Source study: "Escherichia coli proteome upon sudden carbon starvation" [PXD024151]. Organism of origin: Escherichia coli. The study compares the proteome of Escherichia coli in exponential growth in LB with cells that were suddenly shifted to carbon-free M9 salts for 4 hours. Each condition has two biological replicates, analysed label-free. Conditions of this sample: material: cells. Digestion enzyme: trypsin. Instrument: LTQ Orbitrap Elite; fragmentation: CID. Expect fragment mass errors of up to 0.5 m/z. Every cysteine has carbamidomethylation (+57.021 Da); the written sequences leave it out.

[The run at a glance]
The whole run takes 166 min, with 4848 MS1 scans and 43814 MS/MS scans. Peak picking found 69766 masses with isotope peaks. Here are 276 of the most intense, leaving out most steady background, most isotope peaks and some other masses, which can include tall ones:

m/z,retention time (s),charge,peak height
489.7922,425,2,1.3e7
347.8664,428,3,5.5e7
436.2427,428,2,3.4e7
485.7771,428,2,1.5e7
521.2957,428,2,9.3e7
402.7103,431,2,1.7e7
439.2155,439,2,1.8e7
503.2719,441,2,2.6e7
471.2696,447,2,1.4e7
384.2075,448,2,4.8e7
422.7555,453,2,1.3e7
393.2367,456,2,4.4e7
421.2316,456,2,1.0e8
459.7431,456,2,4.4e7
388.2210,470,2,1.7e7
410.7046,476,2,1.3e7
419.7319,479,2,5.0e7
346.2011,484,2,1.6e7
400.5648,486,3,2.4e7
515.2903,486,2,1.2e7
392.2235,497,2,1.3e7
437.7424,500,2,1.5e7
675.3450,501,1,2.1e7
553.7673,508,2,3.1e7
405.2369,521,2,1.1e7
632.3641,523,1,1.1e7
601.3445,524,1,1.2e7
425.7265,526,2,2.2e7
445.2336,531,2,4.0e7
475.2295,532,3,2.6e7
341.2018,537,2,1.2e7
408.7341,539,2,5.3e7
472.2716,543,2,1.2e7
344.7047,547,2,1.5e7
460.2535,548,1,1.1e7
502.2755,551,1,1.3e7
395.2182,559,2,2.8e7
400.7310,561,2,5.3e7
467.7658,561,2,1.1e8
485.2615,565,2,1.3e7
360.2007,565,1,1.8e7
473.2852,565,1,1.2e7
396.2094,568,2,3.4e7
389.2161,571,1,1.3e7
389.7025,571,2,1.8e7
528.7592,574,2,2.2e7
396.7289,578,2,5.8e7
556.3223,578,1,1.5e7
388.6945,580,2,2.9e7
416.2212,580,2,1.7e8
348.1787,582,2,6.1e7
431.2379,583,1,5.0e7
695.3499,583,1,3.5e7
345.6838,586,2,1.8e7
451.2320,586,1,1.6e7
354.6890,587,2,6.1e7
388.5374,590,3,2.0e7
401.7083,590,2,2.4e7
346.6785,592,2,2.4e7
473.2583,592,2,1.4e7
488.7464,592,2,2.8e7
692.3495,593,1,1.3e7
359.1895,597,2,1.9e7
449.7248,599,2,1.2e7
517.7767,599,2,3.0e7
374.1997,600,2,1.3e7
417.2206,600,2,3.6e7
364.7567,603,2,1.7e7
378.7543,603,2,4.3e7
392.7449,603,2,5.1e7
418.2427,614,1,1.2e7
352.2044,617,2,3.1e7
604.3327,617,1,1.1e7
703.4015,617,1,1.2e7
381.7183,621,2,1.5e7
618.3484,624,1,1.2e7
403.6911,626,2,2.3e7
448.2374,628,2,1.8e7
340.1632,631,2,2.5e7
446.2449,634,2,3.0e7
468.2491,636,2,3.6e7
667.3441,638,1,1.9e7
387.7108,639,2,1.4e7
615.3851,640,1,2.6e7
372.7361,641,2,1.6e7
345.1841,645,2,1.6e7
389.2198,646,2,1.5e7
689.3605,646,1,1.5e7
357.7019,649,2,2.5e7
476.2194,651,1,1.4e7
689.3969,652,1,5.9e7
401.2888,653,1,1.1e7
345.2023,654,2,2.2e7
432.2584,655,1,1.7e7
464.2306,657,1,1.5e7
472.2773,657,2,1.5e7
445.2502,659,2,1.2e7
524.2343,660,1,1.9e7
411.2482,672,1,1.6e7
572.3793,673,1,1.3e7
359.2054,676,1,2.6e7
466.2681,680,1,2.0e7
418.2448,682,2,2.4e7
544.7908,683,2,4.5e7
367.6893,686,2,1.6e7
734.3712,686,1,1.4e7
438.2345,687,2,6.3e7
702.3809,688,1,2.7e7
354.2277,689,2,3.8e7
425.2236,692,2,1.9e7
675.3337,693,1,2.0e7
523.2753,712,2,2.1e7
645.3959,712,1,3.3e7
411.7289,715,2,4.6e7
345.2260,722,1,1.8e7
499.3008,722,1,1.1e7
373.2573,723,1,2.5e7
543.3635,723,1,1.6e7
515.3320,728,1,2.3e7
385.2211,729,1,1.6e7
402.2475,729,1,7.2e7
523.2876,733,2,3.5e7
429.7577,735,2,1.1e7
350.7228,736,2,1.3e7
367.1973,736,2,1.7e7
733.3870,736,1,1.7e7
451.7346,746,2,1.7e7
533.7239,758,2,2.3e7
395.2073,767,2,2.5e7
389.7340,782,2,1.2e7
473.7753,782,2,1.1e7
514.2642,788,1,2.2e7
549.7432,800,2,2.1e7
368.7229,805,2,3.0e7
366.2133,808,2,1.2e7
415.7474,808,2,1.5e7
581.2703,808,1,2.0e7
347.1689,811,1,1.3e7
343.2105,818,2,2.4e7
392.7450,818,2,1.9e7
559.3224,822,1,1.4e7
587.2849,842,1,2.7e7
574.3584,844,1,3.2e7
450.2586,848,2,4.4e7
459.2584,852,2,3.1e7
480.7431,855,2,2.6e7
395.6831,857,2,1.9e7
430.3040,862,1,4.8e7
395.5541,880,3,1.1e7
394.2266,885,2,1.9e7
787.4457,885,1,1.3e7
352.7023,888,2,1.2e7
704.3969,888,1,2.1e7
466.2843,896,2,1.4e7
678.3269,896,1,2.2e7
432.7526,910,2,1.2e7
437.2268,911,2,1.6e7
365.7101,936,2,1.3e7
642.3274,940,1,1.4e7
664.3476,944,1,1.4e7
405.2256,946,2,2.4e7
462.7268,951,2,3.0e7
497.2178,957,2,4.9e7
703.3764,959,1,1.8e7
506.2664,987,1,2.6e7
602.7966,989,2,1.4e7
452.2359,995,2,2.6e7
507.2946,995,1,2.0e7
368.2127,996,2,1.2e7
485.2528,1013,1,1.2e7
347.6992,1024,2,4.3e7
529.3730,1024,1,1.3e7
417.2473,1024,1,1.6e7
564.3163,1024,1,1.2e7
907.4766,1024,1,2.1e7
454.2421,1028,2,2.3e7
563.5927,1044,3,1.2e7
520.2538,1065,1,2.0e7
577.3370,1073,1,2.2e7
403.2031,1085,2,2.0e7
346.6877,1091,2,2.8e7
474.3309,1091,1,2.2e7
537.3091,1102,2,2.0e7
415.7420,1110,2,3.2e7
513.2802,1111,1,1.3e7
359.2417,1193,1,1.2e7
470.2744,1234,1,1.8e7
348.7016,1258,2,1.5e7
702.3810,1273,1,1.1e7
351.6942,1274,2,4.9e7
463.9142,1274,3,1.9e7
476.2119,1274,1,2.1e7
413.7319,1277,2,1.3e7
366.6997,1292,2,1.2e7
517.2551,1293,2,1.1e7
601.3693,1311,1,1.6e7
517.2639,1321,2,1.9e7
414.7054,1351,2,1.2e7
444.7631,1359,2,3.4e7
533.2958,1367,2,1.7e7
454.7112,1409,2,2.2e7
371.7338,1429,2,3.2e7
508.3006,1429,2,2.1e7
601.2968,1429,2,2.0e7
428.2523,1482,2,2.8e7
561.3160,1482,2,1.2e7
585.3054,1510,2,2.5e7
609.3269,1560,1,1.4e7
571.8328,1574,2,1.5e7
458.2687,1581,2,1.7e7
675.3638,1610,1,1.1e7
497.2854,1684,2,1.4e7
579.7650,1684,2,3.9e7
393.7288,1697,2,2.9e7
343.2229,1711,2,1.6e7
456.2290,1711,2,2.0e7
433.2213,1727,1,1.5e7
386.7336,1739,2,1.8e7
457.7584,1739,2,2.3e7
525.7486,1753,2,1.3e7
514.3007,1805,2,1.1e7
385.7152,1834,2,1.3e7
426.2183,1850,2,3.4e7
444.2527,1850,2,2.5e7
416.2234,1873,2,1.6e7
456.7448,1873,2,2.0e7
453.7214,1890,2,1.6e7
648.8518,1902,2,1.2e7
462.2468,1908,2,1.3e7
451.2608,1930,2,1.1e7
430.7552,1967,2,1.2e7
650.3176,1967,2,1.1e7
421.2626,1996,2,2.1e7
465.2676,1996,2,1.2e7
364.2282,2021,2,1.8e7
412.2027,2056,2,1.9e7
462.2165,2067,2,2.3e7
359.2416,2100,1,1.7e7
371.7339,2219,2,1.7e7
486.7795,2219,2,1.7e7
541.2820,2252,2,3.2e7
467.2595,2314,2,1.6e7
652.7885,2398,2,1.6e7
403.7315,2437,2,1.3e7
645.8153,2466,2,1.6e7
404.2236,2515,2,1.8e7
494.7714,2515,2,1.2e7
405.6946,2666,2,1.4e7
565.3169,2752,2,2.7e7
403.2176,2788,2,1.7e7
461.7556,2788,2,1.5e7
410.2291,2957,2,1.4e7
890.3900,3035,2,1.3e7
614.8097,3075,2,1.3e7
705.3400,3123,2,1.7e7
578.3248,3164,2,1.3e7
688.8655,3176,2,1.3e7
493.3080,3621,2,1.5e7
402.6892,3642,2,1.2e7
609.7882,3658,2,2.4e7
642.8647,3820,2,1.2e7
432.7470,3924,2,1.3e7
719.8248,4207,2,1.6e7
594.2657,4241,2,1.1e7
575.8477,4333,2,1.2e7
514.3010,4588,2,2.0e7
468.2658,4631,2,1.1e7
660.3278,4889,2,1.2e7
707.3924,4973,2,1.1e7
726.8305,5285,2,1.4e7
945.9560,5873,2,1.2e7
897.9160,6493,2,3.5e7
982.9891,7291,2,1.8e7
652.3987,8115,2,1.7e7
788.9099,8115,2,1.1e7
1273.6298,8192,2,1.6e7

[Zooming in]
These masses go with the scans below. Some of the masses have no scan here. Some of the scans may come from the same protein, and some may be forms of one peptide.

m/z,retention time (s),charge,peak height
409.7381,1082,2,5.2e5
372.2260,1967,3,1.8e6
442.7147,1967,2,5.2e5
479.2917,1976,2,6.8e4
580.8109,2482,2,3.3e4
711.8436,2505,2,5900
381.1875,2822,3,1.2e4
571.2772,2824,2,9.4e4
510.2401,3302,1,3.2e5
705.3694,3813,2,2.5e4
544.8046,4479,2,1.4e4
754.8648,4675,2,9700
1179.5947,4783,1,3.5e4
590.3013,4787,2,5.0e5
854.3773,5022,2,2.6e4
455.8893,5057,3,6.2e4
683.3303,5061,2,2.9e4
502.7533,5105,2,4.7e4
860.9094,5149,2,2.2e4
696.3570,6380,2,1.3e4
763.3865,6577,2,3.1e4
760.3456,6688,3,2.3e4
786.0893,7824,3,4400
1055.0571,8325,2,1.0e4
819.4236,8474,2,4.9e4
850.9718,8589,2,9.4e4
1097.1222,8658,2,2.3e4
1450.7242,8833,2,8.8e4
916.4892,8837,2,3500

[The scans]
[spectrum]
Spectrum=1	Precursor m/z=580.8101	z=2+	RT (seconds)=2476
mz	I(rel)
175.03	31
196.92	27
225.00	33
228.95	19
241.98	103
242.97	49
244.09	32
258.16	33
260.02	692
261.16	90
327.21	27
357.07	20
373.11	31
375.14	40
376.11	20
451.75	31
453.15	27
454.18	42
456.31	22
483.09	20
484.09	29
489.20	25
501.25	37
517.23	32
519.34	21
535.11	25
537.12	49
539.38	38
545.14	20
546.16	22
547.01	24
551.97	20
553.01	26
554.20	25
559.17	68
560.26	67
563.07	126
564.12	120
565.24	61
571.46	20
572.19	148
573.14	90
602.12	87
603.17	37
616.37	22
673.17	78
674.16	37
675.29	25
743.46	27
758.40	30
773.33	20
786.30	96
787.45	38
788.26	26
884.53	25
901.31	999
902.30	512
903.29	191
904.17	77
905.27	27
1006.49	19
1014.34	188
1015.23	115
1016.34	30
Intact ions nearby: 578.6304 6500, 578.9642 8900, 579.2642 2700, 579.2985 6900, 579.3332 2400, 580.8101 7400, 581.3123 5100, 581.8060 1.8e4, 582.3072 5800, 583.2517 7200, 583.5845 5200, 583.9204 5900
Sequence: RMQGEAIDIK, 0.99
Source protein: Dual-specificity RNA methyltransferase RlmN (rlmN, P36979)
Annotated peaks: 241.98 y2-H2O, 260.02 y2 or a2, 357.07 y3-H2O, 373.11 y7²⁺, 375.14 y3, 559.17 y5, 602.12 b5, 603.17 b5 M+1, 673.17 b6, 674.16 b6 M+1, 786.30 b7, 787.45 b7 M+1, 901.31 b8, 902.30 b8 M+1, 1014.34 b9, 1015.23 b9 M+1

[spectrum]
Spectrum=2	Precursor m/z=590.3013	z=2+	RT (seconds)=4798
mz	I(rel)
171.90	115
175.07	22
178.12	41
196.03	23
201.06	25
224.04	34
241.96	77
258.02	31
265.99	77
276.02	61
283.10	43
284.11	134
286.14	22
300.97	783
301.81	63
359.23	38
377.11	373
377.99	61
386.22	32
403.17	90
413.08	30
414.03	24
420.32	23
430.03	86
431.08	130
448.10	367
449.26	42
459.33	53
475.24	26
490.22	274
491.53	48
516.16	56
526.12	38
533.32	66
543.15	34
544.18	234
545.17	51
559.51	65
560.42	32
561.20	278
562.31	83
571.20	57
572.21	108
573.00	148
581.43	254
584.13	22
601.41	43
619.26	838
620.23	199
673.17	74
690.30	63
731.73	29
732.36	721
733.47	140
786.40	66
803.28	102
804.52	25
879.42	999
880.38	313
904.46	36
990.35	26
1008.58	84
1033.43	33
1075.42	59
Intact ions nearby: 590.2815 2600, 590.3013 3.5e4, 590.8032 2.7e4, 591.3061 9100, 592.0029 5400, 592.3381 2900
Sequence: NGEFIEITEK, 0.99
Source protein: Alkyl hydroperoxide reductase C (ahpC, P0AE10)
Annotated peaks: 171.90 b2, 258.02 y2-H2O, 276.02 y2, 283.10 b3-H2O, 284.11 b3-NH3, 300.97 b3, 377.11 y3, 377.99 y3 M+1, 430.03 b4-H2O, 431.08 b4-NH3, 448.10 b4, 449.26 b4 M+1, 490.22 y4, 543.15 b5-H2O, 544.18 b5-NH3, 545.17 b5-NH3 M+1, 561.20 b5, 562.31 b5 M+1, 581.43 p-H2O²⁺, 619.26 y5, 620.23 y5 M+1, 673.17 b6-NH3, 690.30 b6, 732.36 y6, 733.47 y6 M+1, 786.40 b7-NH3, 803.28 b7, 879.42 y7, 880.38 y7 M+1, 904.46 b8, 1008.58 y8, 1033.43 b9

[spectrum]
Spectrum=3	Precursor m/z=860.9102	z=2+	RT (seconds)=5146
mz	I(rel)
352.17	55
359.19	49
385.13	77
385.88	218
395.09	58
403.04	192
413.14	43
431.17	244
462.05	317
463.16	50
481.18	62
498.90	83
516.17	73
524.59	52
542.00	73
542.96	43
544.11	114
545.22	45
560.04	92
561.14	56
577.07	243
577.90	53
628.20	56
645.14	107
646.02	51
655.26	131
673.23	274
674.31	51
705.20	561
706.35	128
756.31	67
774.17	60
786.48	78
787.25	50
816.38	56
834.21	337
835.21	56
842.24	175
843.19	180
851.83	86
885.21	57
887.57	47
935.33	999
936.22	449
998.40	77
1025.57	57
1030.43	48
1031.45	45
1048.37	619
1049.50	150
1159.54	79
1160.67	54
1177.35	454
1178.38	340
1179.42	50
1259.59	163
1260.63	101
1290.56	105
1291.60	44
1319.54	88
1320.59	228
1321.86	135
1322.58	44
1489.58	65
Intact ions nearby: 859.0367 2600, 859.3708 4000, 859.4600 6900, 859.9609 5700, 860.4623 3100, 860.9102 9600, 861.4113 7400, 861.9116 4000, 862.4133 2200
Sequence: N(-17.03)GEFIEITEKDTEGR, 0.70 / something else, 0.30
Source protein: Alkyl hydroperoxide reductase C (ahpC, P0AE10), if the peptide is right
Annotated peaks: 403.04 a4, 413.14 b4-H2O, 431.17 b4, 462.05 y4, 463.16 y4 M+1, 524.59 y9²⁺, 544.11 b5, 545.22 b5 M+1, 560.04 y5-NH3, 577.07 y5, 577.90 y5 M+1, 645.14 a6, 655.26 b6-H2O, 673.23 b6, 674.31 b6 M+1, 705.20 y6, 706.35 y6 M+1, 816.38 y7-H2O, 834.21 y7, 835.21 y7 M+1, 851.83 p-H2O²⁺, 935.33 y8, 936.22 y8 M+1, 998.40 b9-H2O, 1030.43 y9-H2O, 1048.37 y9, 1049.50 y9 M+1, 1159.54 y10-H2O, 1160.67 y10-H2O M+1, 1177.35 y10, 1178.38 y10 M+1, 1259.59 b11, 1260.63 b11 M+1, 1290.56 y11, 1291.60 y11 M+1, 1489.58 b13

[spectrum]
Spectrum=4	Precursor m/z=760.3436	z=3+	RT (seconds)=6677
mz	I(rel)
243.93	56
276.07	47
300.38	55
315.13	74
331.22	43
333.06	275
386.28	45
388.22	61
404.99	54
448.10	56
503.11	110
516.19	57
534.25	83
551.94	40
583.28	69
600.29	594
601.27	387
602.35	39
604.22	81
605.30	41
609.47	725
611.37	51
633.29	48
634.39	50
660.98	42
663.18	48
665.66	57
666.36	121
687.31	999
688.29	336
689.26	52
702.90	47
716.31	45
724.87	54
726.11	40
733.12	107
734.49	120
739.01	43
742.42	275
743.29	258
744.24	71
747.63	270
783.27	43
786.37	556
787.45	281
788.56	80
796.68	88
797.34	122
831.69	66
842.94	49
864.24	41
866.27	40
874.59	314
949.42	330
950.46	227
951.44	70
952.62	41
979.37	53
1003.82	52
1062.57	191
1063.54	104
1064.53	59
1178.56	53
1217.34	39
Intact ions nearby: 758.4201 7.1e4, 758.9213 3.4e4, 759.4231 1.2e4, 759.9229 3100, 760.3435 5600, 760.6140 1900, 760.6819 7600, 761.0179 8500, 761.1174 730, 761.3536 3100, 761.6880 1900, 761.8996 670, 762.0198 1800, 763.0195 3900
Sequence: SADSSYLAGPDDIYVSPSQIR plus a calcium ion in place of two protons (+37.947 Da), site not determined, 0.90
Source protein: Transcription termination factor Rho (rho, P0AG32)
Annotated peaks: 333.06 a4, 448.10 b5, 503.11 y4, 583.28 y5-NH3, 600.29 y5, 609.47 b12²⁺, 687.31 y6, 688.29 y6 M+1, 747.63 b14²⁺, 786.37 y7, 787.45 y7 M+1, 796.68 b15²⁺, 949.42 y8, 950.46 y8 M+1, 1062.57 y9, 1063.54 y9 M+1, 1217.34 b12

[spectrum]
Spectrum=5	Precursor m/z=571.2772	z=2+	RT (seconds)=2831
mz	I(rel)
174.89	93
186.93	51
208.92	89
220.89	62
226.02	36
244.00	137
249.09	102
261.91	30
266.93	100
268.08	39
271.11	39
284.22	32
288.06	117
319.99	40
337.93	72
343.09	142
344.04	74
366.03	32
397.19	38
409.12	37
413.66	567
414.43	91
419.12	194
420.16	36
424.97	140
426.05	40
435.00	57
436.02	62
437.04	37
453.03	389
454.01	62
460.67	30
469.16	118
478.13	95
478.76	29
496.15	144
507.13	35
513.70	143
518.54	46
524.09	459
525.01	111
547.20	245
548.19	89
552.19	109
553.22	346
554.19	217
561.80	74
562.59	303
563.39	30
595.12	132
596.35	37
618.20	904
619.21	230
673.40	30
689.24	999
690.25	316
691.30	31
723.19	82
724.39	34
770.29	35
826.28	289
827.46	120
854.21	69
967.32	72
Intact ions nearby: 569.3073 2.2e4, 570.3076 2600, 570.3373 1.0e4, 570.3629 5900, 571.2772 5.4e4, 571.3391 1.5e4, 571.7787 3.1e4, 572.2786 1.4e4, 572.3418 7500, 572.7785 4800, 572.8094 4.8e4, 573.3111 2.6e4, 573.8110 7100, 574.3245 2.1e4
Sequence: DAEHAAQMLR, 0.99
Source protein: dTTP/UTP pyrophosphatase (yhdE, P25536)
Annotated peaks: 174.89 y1, 186.93 b2, 271.11 y2-NH3, 288.06 y2, 413.66 y7²⁺, 419.12 y3, 420.16 y3 M+1, 424.97 a4, 435.00 b4-H2O, 453.03 b4, 454.01 b4 M+1, 469.16 y8-H2O²⁺, 478.13 y8²⁺, 513.70 y9²⁺, 524.09 b5, 525.01 b5 M+1, 547.20 y4, 548.19 y4 M+1, 562.59 p-H2O²⁺, 595.12 b6, 618.20 y5, 619.21 y5 M+1, 689.24 y6, 690.25 y6 M+1, 723.19 b7, 724.39 b7 M+1, 826.28 y7, 827.46 y7 M+1, 854.21 b8, 967.32 b9

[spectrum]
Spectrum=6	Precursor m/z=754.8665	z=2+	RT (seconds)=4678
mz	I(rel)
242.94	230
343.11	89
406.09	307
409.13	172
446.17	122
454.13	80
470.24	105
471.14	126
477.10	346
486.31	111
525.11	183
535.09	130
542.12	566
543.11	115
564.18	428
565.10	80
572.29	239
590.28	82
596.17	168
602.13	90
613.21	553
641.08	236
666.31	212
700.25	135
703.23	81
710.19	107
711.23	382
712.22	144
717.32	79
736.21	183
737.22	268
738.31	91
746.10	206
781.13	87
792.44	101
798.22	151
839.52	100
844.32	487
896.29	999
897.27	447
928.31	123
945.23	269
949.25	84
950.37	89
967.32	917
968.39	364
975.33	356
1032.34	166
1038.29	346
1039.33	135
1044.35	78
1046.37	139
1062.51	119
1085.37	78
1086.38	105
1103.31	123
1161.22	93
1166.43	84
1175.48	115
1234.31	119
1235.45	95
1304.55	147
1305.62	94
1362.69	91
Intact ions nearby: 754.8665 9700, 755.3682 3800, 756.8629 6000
Sequence: DINQAAGQFSAMQK, 0.99
Source protein: Putative glutamate--cysteine ligase 2 (ybdK, Q8XBX1)
Annotated peaks: 343.11 b3, 406.09 y3, 454.13 b4-NH3, 471.14 b4, 477.10 y4, 525.11 b5-NH3, 542.12 b5, 543.11 b5 M+1, 564.18 y5, 565.10 y5 M+1, 596.17 b6-NH3, 613.21 b6, 711.23 y6, 712.22 y6 M+1, 781.13 b8-NH3, 798.22 b8, 896.29 y8, 897.27 y8 M+1, 928.31 b9-NH3, 945.23 b9, 967.32 y9, 968.39 y9 M+1, 1032.34 b10, 1038.29 y10, 1039.33 y10 M+1, 1085.37 b11-H2O, 1086.38 b11-NH3, 1103.31 b11, 1166.43 y11, 1234.31 b12, 1235.45 b12 M+1

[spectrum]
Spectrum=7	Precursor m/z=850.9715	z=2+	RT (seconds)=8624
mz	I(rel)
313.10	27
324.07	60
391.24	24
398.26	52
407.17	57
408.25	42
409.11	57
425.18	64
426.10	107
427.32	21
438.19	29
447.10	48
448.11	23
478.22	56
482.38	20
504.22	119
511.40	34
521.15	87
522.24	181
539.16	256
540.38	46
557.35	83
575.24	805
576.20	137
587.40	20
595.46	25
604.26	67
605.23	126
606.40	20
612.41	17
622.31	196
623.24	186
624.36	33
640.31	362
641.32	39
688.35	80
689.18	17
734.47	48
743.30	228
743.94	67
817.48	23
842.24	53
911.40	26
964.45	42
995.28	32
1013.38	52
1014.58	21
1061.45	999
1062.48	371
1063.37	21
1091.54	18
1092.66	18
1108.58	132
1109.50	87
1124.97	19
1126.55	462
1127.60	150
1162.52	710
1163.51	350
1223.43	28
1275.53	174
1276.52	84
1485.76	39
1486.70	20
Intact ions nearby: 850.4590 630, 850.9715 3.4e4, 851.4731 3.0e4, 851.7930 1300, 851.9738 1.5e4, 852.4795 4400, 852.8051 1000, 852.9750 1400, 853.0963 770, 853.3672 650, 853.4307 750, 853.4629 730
Sequence: TNPLLTPFELPPFSK, 0.99
Source protein: Oligopeptidase A (prlC, P27298)
Annotated peaks: 313.10 b3, 398.26 a4, 426.10 b4, 478.22 y4, 521.15 b5-H2O, 522.24 b5-NH3, 539.16 b5, 575.24 y5, 576.20 y5 M+1, 622.31 b6-H2O, 640.31 b6, 641.32 b6 M+1, 688.35 y6, 689.18 y6 M+1, 743.30 y13²⁺, 817.48 y7, 964.45 y8, 1013.38 b9, 1061.45 y9, 1062.48 y9 M+1, 1108.58 b10-H2O, 1126.55 b10, 1127.60 b10 M+1, 1162.52 y10, 1163.51 y10 M+1, 1223.43 b11, 1275.53 y11, 1276.52 y11 M+1, 1485.76 y13, 1486.70 y13 M+1

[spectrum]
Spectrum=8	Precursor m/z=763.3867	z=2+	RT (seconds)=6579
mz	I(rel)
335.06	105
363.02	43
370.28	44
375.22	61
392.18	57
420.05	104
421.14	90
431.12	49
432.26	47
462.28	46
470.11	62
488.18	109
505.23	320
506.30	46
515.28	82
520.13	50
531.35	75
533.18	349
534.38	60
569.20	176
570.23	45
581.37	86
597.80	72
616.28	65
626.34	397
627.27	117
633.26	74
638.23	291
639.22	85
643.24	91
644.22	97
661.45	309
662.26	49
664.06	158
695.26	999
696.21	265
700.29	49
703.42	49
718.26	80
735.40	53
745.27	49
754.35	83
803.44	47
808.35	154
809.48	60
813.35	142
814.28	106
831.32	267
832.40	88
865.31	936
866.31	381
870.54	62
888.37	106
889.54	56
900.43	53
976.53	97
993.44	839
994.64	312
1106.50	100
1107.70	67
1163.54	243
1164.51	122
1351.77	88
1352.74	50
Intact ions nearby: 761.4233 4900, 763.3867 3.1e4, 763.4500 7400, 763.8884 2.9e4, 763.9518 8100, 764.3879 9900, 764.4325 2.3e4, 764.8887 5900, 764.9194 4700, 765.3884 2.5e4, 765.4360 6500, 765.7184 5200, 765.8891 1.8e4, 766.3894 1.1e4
Sequence: AGAYGIQGLGGCFVR, 0.99
Source protein: dTTP/UTP pyrophosphatase (yhdE, P25536)
Annotated peaks: 335.06 a4, 363.02 b4, 392.18 a5, 420.05 b5, 421.14 y3, 505.23 a6, 515.28 b6-H2O, 533.18 b6, 534.38 b6 M+1, 581.37 y4, 633.26 a7, 638.23 y5, 639.22 y5 M+1, 643.24 b7-H2O, 644.22 b7-NH3, 661.45 b7, 662.26 b7 M+1, 664.06 y12²⁺, 695.26 y6, 696.21 y6 M+1, 700.29 b8-H2O, 718.26 b8, 754.35 p-H2O²⁺, 803.44 a9, 808.35 y7, 809.48 y7 M+1, 813.35 b9-H2O, 831.32 b9, 832.40 b9 M+1, 865.31 y8, 866.31 y8 M+1, 888.37 b10, 889.54 b10 M+1, 993.44 y9, 1106.50 y10, 1107.70 y10 M+1, 1163.54 y11, 1164.51 y11 M+1

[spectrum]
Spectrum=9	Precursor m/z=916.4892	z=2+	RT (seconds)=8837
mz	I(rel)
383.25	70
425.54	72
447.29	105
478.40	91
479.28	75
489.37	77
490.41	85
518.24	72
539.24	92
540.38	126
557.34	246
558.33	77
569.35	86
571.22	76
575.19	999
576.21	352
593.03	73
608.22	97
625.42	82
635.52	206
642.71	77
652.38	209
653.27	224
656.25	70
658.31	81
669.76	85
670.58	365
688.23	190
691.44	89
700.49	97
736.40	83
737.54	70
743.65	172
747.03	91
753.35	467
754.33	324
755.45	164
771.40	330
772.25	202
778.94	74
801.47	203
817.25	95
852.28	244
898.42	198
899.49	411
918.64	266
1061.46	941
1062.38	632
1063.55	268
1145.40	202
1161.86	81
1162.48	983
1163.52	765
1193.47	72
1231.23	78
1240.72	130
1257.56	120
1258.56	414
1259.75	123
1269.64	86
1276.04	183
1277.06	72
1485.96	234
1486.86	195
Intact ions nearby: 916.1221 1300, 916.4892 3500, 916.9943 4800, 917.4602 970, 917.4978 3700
Compared with scan 7, the neutral mass is about 131.04 Da heavier. The peaks in common include that scan's y4, y5, y6, y7, y9, y10, y13 and y13²⁺. Moved by the same mass: scan 7's b4 to 557.34 (b5 here), b5 to 670.58 (b6 here), b6 to 771.40 (b7 here), b10 to 1257.56 (b11 here).
Sequence: MTNPLLTPFELPPFSK, 0.99
Source protein: Oligopeptidase A (prlC, P27298)
Annotated peaks: 478.40 y4, 539.24 b5-H2O, 540.38 b5-NH3, 557.34 b5, 575.19 y5, 576.21 y5 M+1, 652.38 b6-H2O, 653.27 b6-NH3, 670.58 b6, 688.23 y6, 743.65 y13²⁺, 753.35 b7-H2O, 771.40 b7, 772.25 b7 M+1, 817.25 y7, 1061.46 y9, 1062.38 y9 M+1, 1162.48 y10, 1163.52 y10 M+1, 1240.72 b11-NH3, 1257.56 b11, 1485.96 y13, 1486.86 y13 M+1

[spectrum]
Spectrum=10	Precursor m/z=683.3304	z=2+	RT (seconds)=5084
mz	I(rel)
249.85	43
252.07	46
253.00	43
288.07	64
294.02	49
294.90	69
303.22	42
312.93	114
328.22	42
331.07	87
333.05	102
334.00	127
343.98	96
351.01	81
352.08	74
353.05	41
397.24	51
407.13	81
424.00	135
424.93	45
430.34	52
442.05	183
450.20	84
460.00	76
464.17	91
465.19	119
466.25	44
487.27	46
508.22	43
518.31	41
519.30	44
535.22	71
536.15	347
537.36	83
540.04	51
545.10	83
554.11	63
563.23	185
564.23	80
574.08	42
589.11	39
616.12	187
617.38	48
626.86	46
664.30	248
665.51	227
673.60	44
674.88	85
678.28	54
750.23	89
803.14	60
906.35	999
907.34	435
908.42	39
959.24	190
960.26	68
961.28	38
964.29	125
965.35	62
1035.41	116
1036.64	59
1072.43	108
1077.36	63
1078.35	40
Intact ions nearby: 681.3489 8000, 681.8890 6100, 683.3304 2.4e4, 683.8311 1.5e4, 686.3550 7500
Sequence: GGSEEPMDLFKR, 0.99
Source protein: Oligopeptidase A (prlC, P27298)
Annotated peaks: 312.93 b4-H2O, 331.07 b4, 442.05 b5-H2O, 450.20 y3, 460.00 b5, 518.31 y8²⁺, 563.23 y4, 564.23 y4 M+1, 678.28 y5, 803.14 b8, 906.35 y7, 907.34 y7 M+1, 1035.41 y8

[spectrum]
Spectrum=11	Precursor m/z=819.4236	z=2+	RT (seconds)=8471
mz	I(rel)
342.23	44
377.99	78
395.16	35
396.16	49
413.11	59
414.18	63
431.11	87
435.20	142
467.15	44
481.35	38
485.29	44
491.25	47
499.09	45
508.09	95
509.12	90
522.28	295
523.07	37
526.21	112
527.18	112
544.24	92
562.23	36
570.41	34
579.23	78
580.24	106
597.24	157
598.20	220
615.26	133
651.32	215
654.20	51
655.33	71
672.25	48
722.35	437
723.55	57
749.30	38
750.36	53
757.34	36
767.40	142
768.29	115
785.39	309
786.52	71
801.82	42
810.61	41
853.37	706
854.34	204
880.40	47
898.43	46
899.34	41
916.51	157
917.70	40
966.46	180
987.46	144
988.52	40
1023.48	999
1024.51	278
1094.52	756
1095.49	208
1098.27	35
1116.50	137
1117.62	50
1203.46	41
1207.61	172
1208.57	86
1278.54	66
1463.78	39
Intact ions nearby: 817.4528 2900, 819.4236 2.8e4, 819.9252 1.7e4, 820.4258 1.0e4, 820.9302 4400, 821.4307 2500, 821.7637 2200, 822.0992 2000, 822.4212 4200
Sequence: NGSTAIAGIMAESFLR, 0.99
Source protein: Phospho-2-dehydro-3-deoxyheptonate aldolase, Trp-sensitive (aroH, P00887)
Annotated peaks: 342.23 b4-H2O, 413.11 b5-H2O, 414.18 b5-NH3, 431.11 b5, 435.20 y3, 522.28 y4, 526.21 b6-H2O, 527.18 b6-NH3, 544.24 b6, 597.24 b7-H2O, 598.20 b7-NH3, 615.26 b7, 651.32 y5, 654.20 b8-H2O, 655.33 b8-NH3, 672.25 b8, 722.35 y6, 723.55 y6 M+1, 757.34 a9, 767.40 b9-H2O, 785.39 b9, 786.52 b9 M+1, 853.37 y7, 854.34 y7 M+1, 898.43 b10-H2O, 916.51 b10, 917.70 b10 M+1, 966.46 y8, 987.46 b11, 988.52 b11 M+1, 1023.48 y9, 1024.51 y9 M+1, 1094.52 y10, 1095.49 y10 M+1, 1116.50 b12, 1117.62 b12 M+1, 1203.46 b13, 1207.61 y11, 1208.57 y11 M+1, 1278.54 y12, 1463.78 b15

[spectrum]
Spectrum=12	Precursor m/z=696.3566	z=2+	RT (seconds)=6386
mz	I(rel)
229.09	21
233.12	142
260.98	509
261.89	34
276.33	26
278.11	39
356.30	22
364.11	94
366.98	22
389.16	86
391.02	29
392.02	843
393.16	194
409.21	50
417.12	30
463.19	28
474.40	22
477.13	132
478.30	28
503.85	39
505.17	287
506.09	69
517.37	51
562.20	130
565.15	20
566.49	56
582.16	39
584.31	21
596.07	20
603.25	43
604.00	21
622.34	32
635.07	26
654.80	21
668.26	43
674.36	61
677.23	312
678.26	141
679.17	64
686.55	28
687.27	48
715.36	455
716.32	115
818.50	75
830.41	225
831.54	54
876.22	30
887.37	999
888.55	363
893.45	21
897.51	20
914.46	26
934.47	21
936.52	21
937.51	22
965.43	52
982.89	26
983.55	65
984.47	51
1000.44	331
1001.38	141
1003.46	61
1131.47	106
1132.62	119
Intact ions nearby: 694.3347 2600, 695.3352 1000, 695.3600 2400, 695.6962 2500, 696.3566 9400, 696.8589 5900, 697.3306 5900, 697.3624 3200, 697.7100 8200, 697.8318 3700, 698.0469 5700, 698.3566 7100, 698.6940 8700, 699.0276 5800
Sequence: (+26.02)-YAMIGDPTGALTR, 0.90
Source protein: Alkyl hydroperoxide reductase C (ahpC, P0AE10)
Annotated peaks: 233.12 a2, 260.98 b2, 364.11 a3, 389.16 y3, 392.02 b3, 393.16 b3 M+1, 477.13 a4, 505.17 b4, 506.09 b4 M+1, 517.37 y5, 562.20 b5, 677.23 b6, 678.26 b6 M+1, 687.27 p-H2O²⁺, 715.36 y7, 716.32 y7 M+1, 830.41 y8, 831.54 y8 M+1, 887.37 y9, 888.55 y9 M+1, 1000.44 y10, 1001.38 y10 M+1, 1003.46 b10, 1131.47 y11

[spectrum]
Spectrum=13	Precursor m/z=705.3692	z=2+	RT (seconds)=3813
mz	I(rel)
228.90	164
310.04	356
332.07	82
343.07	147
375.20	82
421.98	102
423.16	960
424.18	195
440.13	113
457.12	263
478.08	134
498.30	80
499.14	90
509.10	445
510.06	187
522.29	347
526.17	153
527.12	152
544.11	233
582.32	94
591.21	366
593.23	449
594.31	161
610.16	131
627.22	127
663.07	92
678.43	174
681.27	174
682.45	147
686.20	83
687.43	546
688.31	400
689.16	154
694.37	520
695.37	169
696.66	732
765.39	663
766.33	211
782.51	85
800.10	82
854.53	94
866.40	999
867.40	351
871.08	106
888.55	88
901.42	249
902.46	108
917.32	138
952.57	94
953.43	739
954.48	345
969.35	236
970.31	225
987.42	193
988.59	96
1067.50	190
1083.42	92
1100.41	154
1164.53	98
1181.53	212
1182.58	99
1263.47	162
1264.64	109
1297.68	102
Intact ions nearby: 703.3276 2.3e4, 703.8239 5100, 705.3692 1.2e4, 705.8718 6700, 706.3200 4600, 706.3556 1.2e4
Sequence: IDNNSTATAVLYK, 0.99
Source protein: Uncharacterized protein RclB (rclB, P75687)
Annotated peaks: 228.90 b2, 310.04 y2, 343.07 b3, 423.16 y3, 424.18 y3 M+1, 440.13 b4-NH3, 457.12 b4, 522.29 y4, 526.17 b5-H2O, 544.11 b5, 591.21 y11²⁺, 593.23 y5, 594.31 y5 M+1, 627.22 b6-H2O, 694.37 y6, 695.37 y6 M+1, 696.66 p-H2O²⁺, 765.39 y7, 766.33 y7 M+1, 866.40 y8, 867.40 y8 M+1, 953.43 y9, 954.48 y9 M+1, 969.35 b10-H2O, 987.42 b10, 988.59 b10 M+1, 1067.50 y10, 1083.42 b11-NH3, 1100.41 b11, 1164.53 y11-NH3, 1181.53 y11, 1182.58 y11 M+1, 1263.47 b12, 1264.64 b12 M+1

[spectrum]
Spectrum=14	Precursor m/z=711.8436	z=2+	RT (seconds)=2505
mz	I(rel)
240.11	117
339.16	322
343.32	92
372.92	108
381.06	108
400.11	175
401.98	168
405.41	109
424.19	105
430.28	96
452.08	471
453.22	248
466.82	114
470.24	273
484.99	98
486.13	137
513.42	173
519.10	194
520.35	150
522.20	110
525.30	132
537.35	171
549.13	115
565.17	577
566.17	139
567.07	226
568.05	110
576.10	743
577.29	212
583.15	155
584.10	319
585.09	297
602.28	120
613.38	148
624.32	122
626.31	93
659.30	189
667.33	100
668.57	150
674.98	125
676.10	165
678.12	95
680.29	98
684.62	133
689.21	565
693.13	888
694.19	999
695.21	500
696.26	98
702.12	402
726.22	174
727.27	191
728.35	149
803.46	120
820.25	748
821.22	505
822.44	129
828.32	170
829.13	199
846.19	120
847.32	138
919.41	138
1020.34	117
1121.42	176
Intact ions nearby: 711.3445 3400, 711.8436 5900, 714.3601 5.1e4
Sequence: NGETTVMIGNSGNK isolated at M+1, 0.99
Source protein: Putative transposase InsL for insertion sequence element IS186A (insL1, P0CF91)
Annotated peaks: 401.98 b4, 484.99 b5-H2O, 486.13 b5-NH3, 519.10 y5, 576.10 y6, 577.29 y6 M+1, 584.10 b6-H2O, 602.28 b6, 689.21 y7, 702.12 p-H2O²⁺, 820.25 y8, 821.22 y8 M+1, 828.32 b8-H2O, 846.19 b8, 919.41 y9, 1020.34 y10, 1121.42 y11

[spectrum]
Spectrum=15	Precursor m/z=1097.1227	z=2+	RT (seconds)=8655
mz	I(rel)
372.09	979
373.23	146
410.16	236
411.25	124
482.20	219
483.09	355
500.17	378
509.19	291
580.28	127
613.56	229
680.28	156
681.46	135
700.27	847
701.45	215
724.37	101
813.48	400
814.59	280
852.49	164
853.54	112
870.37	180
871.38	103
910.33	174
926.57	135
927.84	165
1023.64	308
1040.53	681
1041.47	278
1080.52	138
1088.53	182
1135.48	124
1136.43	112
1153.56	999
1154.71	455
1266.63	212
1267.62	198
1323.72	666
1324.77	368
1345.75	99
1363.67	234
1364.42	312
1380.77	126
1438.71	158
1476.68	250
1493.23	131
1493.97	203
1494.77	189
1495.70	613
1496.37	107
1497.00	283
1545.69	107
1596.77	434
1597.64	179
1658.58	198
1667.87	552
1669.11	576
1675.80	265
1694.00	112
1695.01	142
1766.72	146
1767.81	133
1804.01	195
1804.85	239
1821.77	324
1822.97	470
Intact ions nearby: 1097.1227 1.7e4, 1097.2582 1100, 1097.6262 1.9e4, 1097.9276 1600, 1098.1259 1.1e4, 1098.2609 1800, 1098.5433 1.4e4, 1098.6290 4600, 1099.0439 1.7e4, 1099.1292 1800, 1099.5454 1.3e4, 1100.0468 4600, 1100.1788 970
Sequence: QGIQVATGDGILNLLSLQPAGK, 0.99
Source protein: Methionyl-tRNA formyltransferase (fmt, P23882)
Annotated peaks: 372.09 y4, 373.23 y4 M+1, 410.16 b4-NH3, 482.20 y5-H2O, 500.17 y5, 509.19 b5-NH3, 580.28 b6-NH3, 680.28 b7-H2O, 700.27 y7, 701.45 y7 M+1, 813.48 y8, 870.37 b9, 871.38 b9 M+1, 910.33 b10-NH3, 926.57 y9, 1040.53 y10, 1041.47 y10 M+1, 1135.48 b12-H2O, 1136.43 b12-H2O M+1, 1153.56 y11, 1154.71 y11 M+1, 1266.63 y12, 1323.72 y13, 1324.77 y13 M+1, 1363.67 b14-NH3, 1380.77 b14, 1438.71 y14, 1476.68 b15-NH3, 1495.70 y15, 1596.77 y16, 1597.64 y16 M+1, 1667.87 y17, 1675.80 b17-H2O, 1804.85 b18-NH3, 1821.77 b18

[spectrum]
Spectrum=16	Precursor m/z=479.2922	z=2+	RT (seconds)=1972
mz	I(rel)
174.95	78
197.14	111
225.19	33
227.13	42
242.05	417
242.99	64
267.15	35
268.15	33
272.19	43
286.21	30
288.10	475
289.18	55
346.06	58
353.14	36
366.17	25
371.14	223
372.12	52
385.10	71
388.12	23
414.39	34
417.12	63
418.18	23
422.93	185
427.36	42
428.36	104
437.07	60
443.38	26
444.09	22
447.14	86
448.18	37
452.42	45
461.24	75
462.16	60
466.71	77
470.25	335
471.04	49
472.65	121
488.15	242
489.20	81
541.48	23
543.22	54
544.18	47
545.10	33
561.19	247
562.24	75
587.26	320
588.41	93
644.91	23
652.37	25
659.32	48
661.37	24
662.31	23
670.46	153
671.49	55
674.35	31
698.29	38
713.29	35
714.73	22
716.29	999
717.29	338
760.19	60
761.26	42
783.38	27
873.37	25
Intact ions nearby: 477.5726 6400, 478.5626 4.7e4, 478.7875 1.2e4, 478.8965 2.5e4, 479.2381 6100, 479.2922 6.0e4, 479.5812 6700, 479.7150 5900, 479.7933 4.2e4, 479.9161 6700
Sequence: LKEVAEIR, 0.99
Source protein: Dual-specificity RNA methyltransferase RlmN (rlmN, P36979)
Annotated peaks: 174.95 y1, 242.05 b2, 288.10 y2, 353.14 b3-H2O, 371.14 b3, 372.12 b3 M+1, 417.12 y3, 418.18 y3 M+1, 422.93 y7²⁺, 488.15 y4, 489.20 y4 M+1, 587.26 y5, 588.41 y5 M+1, 652.37 b6-H2O, 670.46 b6, 671.49 b6 M+1, 698.29 y6-H2O, 716.29 y6, 717.29 y6 M+1, 783.38 b7

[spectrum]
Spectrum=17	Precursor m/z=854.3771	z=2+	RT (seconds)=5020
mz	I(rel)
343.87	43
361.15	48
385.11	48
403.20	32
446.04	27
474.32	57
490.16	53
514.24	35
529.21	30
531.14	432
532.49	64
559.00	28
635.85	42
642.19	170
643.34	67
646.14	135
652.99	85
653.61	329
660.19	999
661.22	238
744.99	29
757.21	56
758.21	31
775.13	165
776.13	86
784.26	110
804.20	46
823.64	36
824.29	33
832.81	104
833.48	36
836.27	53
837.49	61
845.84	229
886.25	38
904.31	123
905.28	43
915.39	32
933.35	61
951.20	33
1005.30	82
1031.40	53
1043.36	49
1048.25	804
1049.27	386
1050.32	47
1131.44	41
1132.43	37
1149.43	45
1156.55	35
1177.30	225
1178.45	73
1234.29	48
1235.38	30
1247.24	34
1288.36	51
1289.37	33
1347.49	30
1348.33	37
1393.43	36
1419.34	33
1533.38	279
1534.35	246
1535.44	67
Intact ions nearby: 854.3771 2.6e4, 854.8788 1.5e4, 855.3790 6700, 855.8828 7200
Sequence: (+26.02)-NFDNMREDEGLADR, 0.90
Source protein: Alkyl hydroperoxide reductase C (ahpC, P0AE10)
Annotated peaks: 361.15 y3, 385.11 b3-H2O, 531.14 y5, 642.19 y6-H2O, 643.34 y6-H2O M+1, 653.61 y11²⁺, 660.19 y6, 661.22 y6 M+1, 757.21 y7-H2O, 775.13 y7, 776.13 y7 M+1, 784.26 y13²⁺, 804.20 b6, 886.25 y8-H2O, 904.31 y8, 915.39 b7-H2O, 933.35 b7, 1031.40 b8-NH3, 1043.36 y9-NH3, 1048.25 b8, 1049.27 b8 M+1, 1149.43 a9, 1177.30 b9, 1178.45 b9 M+1, 1234.29 b10, 1235.38 b10 M+1, 1288.36 y11-NH3, 1289.37 y11-NH3 M+1, 1347.49 b11, 1533.38 b13, 1534.35 b13 M+1

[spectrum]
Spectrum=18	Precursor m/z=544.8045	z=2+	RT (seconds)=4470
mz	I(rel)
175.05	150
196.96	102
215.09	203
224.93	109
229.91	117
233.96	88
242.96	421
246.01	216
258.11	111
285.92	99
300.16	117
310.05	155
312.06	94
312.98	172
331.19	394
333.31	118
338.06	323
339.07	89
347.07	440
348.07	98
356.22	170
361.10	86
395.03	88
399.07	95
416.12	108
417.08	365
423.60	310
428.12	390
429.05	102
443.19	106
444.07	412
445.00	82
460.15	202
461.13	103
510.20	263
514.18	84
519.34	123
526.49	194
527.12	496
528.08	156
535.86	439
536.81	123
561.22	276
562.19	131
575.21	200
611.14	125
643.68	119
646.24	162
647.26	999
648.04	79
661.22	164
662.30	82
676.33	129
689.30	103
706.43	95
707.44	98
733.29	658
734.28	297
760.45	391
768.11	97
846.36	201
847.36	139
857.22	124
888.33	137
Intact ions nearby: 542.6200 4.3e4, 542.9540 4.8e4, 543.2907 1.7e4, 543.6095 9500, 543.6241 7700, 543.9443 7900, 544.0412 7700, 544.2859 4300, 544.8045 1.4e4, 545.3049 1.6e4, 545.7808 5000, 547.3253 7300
Sequence: ELIGDTLTAR, 0.99
Source protein: Uroporphyrinogen-III synthase (hemD, P09126)
Annotated peaks: 175.05 y1, 215.09 a2, 224.93 b2-H2O, 242.96 b2, 246.01 y2, 338.06 b3-H2O, 347.07 y3, 356.22 b3, 395.03 b4-H2O, 423.60 y8²⁺, 443.19 y4-NH3, 460.15 y4, 510.20 b5-H2O, 535.86 p-H2O²⁺, 561.22 y5, 562.19 y5 M+1, 611.14 b6-H2O, 676.33 y6, 733.29 y7, 734.28 y7 M+1, 846.36 y8, 847.36 y8 M+1

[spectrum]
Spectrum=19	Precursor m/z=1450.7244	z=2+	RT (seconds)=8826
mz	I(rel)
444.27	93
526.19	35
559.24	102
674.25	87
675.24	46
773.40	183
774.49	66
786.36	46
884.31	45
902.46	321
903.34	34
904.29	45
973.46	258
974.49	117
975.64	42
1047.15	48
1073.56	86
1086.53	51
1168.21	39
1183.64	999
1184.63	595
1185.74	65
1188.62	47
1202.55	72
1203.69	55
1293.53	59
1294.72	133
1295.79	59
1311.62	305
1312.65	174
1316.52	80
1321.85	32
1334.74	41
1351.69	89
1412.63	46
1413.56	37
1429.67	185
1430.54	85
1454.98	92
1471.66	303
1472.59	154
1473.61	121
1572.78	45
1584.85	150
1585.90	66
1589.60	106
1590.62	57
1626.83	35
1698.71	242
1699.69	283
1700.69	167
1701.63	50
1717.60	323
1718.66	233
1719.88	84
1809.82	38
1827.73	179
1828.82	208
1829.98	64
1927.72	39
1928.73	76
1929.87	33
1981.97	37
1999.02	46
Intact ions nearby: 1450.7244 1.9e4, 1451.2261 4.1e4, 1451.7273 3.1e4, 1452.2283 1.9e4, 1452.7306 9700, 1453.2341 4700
Sequence: VVAQGAPYTWENLCQPLAEVDDVLGR, 0.99
Source protein: Oligopeptidase A (prlC, P27298)
Annotated peaks: 444.27 y4, 526.19 b6, 559.24 y5, 674.25 y6, 675.24 y6 M+1, 773.40 y7, 774.49 y7 M+1, 786.36 b8, 884.31 y8-H2O, 902.46 y8, 903.34 y8 M+1, 973.46 y9, 974.49 y9 M+1, 1073.56 b10, 1086.53 y10, 1183.64 y11, 1184.63 y11 M+1, 1202.55 b11, 1203.69 b11 M+1, 1311.62 y12, 1312.65 y12 M+1, 1316.52 b12, 1351.69 y24²⁺, 1412.63 b13-NH3, 1413.56 b13-NH3 M+1, 1429.67 b13, 1430.54 b13 M+1, 1471.66 y13, 1472.59 y13 M+1, 1572.78 b14-NH3, 1584.85 y14, 1585.90 y14 M+1, 1589.60 b14, 1590.62 b14 M+1, 1698.71 y15, 1699.69 b15-H2O, 1717.60 b15, 1718.66 b15 M+1, 1809.82 y16-H2O, 1827.73 y16, 1828.82 y16 M+1, 1981.97 b18-NH3, 1999.02 b18

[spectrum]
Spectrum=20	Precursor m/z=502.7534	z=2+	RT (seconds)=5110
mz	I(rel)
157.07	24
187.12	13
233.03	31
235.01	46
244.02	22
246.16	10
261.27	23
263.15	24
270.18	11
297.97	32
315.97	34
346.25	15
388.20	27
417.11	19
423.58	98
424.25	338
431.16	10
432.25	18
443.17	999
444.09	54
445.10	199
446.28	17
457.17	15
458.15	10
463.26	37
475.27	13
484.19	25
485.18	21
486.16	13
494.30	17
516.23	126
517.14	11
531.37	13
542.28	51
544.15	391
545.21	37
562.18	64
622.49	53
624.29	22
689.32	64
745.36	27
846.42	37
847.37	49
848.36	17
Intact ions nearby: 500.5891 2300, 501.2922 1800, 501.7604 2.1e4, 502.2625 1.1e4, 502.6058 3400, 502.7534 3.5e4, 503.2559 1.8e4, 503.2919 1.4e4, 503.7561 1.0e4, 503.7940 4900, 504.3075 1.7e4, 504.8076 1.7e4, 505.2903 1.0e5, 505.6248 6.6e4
Sequence: EWFVPGNR, 0.99
Source protein: Methionyl-tRNA formyltransferase (fmt, P23882)
Annotated peaks: 157.07 y1-H2O, 297.97 b2-H2O, 315.97 b2, 443.17 y4, 444.09 y4 M+1, 445.10 b3-H2O, 446.28 b3-H2O M+1, 463.26 b3, 542.28 y5, 544.15 b4-H2O, 562.18 b4, 689.32 y6

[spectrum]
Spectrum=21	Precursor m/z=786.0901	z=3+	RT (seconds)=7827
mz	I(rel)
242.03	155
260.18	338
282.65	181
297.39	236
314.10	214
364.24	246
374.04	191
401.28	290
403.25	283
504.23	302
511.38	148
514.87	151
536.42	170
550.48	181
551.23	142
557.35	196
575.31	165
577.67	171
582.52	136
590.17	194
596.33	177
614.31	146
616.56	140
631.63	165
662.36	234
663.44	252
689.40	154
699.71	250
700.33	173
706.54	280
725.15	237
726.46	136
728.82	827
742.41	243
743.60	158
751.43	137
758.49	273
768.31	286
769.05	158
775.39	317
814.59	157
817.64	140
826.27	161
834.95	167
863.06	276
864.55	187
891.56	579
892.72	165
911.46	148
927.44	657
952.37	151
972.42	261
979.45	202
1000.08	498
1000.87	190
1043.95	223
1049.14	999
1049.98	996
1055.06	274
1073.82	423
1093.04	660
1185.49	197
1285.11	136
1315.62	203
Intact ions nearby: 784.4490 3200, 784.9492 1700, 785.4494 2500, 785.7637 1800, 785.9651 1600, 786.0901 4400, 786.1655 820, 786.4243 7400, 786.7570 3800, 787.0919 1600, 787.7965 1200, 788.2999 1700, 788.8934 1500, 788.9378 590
Sequence: TASPFAGYLAQAHINNAAAIVAGK, 0.99
Source protein: Probable deoxycholate-binding periplasmic protein YgiS (ygiS, Q46863)
Annotated peaks: 242.03 b3-H2O, 260.18 b3, 374.04 y4, 504.23 b5, 557.35 b6-H2O, 575.31 b6, 590.17 y12²⁺ or b12²⁺, 614.31 b7-H2O, 689.40 y14²⁺, 700.33 y8, 725.15 y15²⁺, 728.82 y22³⁺, 814.59 y9, 863.06 y17²⁺, 864.55 b17²⁺, 891.56 y18²⁺, 911.46 y10-NH3, 927.44 y19²⁺, 979.45 b10, 1049.14 y21²⁺, 1093.04 y22²⁺, 1315.62 b13

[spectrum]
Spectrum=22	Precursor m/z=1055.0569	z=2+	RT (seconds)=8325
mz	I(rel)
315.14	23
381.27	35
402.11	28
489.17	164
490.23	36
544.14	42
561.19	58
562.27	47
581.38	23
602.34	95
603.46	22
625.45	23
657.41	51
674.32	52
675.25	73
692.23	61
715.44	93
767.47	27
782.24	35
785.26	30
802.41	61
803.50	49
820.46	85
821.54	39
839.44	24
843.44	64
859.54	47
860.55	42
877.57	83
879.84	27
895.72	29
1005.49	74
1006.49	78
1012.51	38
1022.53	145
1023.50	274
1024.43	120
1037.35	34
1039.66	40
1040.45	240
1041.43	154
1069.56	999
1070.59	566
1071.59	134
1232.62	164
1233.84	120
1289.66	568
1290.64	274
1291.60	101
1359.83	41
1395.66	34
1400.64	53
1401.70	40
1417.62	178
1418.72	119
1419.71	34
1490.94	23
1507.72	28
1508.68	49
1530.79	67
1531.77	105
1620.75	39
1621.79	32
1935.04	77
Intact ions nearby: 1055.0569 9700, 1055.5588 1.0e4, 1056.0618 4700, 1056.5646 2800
Sequence: SNLTYLQGYPEQLLSQVR, 0.99
Source protein: UTP pyrophosphatase (ygjP, P42597)
Annotated peaks: 315.14 b3, 402.11 y3, 489.17 y4, 490.23 y4 M+1, 561.19 b5-H2O, 602.34 y5, 603.46 y5 M+1, 674.32 b6-H2O, 675.25 b6-NH3, 692.23 b6, 715.44 y6, 802.41 b7-H2O, 820.46 b7, 821.54 b7 M+1, 843.44 y7, 859.54 b8-H2O, 877.57 b8, 1012.51 a9, 1022.53 b9-H2O, 1023.50 b9-NH3, 1024.43 b9-NH3 M+1, 1040.45 b9, 1041.43 b9 M+1, 1069.56 y9, 1070.59 y9 M+1, 1232.62 y10, 1289.66 y11, 1290.64 y11 M+1, 1400.64 y12-NH3, 1401.70 y12-NH3 M+1, 1417.62 y12, 1418.72 y12 M+1, 1507.72 b13, 1530.79 y13, 1620.75 b14, 1621.79 b14 M+1, 1935.04 b17

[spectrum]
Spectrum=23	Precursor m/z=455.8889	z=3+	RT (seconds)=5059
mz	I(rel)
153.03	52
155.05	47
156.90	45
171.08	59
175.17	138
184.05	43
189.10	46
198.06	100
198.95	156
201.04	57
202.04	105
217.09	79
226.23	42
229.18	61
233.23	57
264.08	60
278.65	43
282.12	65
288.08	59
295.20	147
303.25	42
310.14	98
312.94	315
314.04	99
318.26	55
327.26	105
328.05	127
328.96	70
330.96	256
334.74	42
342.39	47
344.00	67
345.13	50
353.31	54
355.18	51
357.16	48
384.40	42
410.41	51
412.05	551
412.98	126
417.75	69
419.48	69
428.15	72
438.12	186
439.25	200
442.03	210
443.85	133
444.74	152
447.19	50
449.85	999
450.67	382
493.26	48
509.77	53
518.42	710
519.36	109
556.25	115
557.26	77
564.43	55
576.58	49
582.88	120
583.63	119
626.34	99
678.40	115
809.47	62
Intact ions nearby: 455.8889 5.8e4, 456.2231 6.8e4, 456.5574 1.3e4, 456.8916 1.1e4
Sequence: GGSEEPMDLFKR, 0.99
Source protein: Oligopeptidase A (prlC, P27298)
Annotated peaks: 175.17 y1, 184.05 b3-H2O, 202.04 b3, 303.25 y2, 412.05 y10-H2O³⁺, 442.03 b5-H2O, 444.74 y7-H2O²⁺, 518.42 y8²⁺, 582.88 y9²⁺, 626.34 y10²⁺, 678.40 y5, 809.47 y6

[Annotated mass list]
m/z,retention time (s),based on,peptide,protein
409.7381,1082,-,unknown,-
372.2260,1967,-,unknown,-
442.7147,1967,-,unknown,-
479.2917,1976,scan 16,LKEVAEIR,rlmN
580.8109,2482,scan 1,RMQGEAIDIK,rlmN
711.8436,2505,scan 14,NGETTVMIGNSGNK isolated at M+1,insL1
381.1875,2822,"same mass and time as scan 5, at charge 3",DAEHAAQMLR,yhdE
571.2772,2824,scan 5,DAEHAAQMLR,yhdE
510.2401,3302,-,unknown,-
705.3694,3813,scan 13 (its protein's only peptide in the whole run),IDNNSTATAVLYK,rclB (rests on one peptide)
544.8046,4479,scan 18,ELIGDTLTAR,hemD
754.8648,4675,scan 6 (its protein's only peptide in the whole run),DINQAAGQFSAMQK,ybdK (rests on one peptide)
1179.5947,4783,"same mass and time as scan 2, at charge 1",NGEFIEITEK,ahpC
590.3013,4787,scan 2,NGEFIEITEK,ahpC
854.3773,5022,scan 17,(+26.02)-NFDNMREDEGLADR,ahpC
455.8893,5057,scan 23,GGSEEPMDLFKR,prlC
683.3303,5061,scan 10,GGSEEPMDLFKR,prlC
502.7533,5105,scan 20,EWFVPGNR,fmt
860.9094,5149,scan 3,N(-17.03)GEFIEITEKDTEGR (uncertain),"ahpC, if the peptide is right"
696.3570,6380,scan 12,(+26.02)-YAMIGDPTGALTR,ahpC
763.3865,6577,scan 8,AGAYGIQGLGGCFVR,yhdE
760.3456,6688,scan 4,SADSSYLAGPDDIYVSPSQIR with a calcium ion in place of two protons (+37.947 Da) (unlocalised),rho
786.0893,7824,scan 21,TASPFAGYLAQAHINNAAAIVAGK,ygiS
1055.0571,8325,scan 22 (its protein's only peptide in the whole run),SNLTYLQGYPEQLLSQVR,ygjP (rests on one peptide)
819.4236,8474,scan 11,NGSTAIAGIMAESFLR,aroH
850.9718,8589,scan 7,TNPLLTPFELPPFSK,prlC
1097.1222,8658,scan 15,QGIQVATGDGILNLLSLQPAGK,fmt
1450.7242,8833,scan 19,VVAQGAPYTWENLCQPLAEVDDVLGR,prlC
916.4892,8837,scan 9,MTNPLLTPFELPPFSK,prlC

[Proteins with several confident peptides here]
- Scans 1 and 16: 2 peptides of Dual-specificity RNA methyltransferase RlmN (rlmN, P36979). These scans cover residues 71-78 and 373-382 of its 384 residues.
- Scans 2, 12 and 17: 3 peptides of Alkyl hydroperoxide reductase C (ahpC, P0AE10). These scans cover residues 18-27 and 94-120 of its 187 residues. Scan 3 may belong here too.
- Scans 5 and 8: 2 peptides of dTTP/UTP pyrophosphatase (yhdE, P25536). These scans cover residues 85-94 and 147-161 of its 197 residues.
- Scans 7, 9, 10, 19 and 23: 4 peptides of Oligopeptidase A (prlC, P27298). These scans cover residues 1-16, 40-65 and 650-661 of its 680 residues.
- Scans 15 and 20: 2 peptides of Methionyl-tRNA formyltransferase (fmt, P23882). These scans cover residues 271-292 and 306-313 of its 315 residues.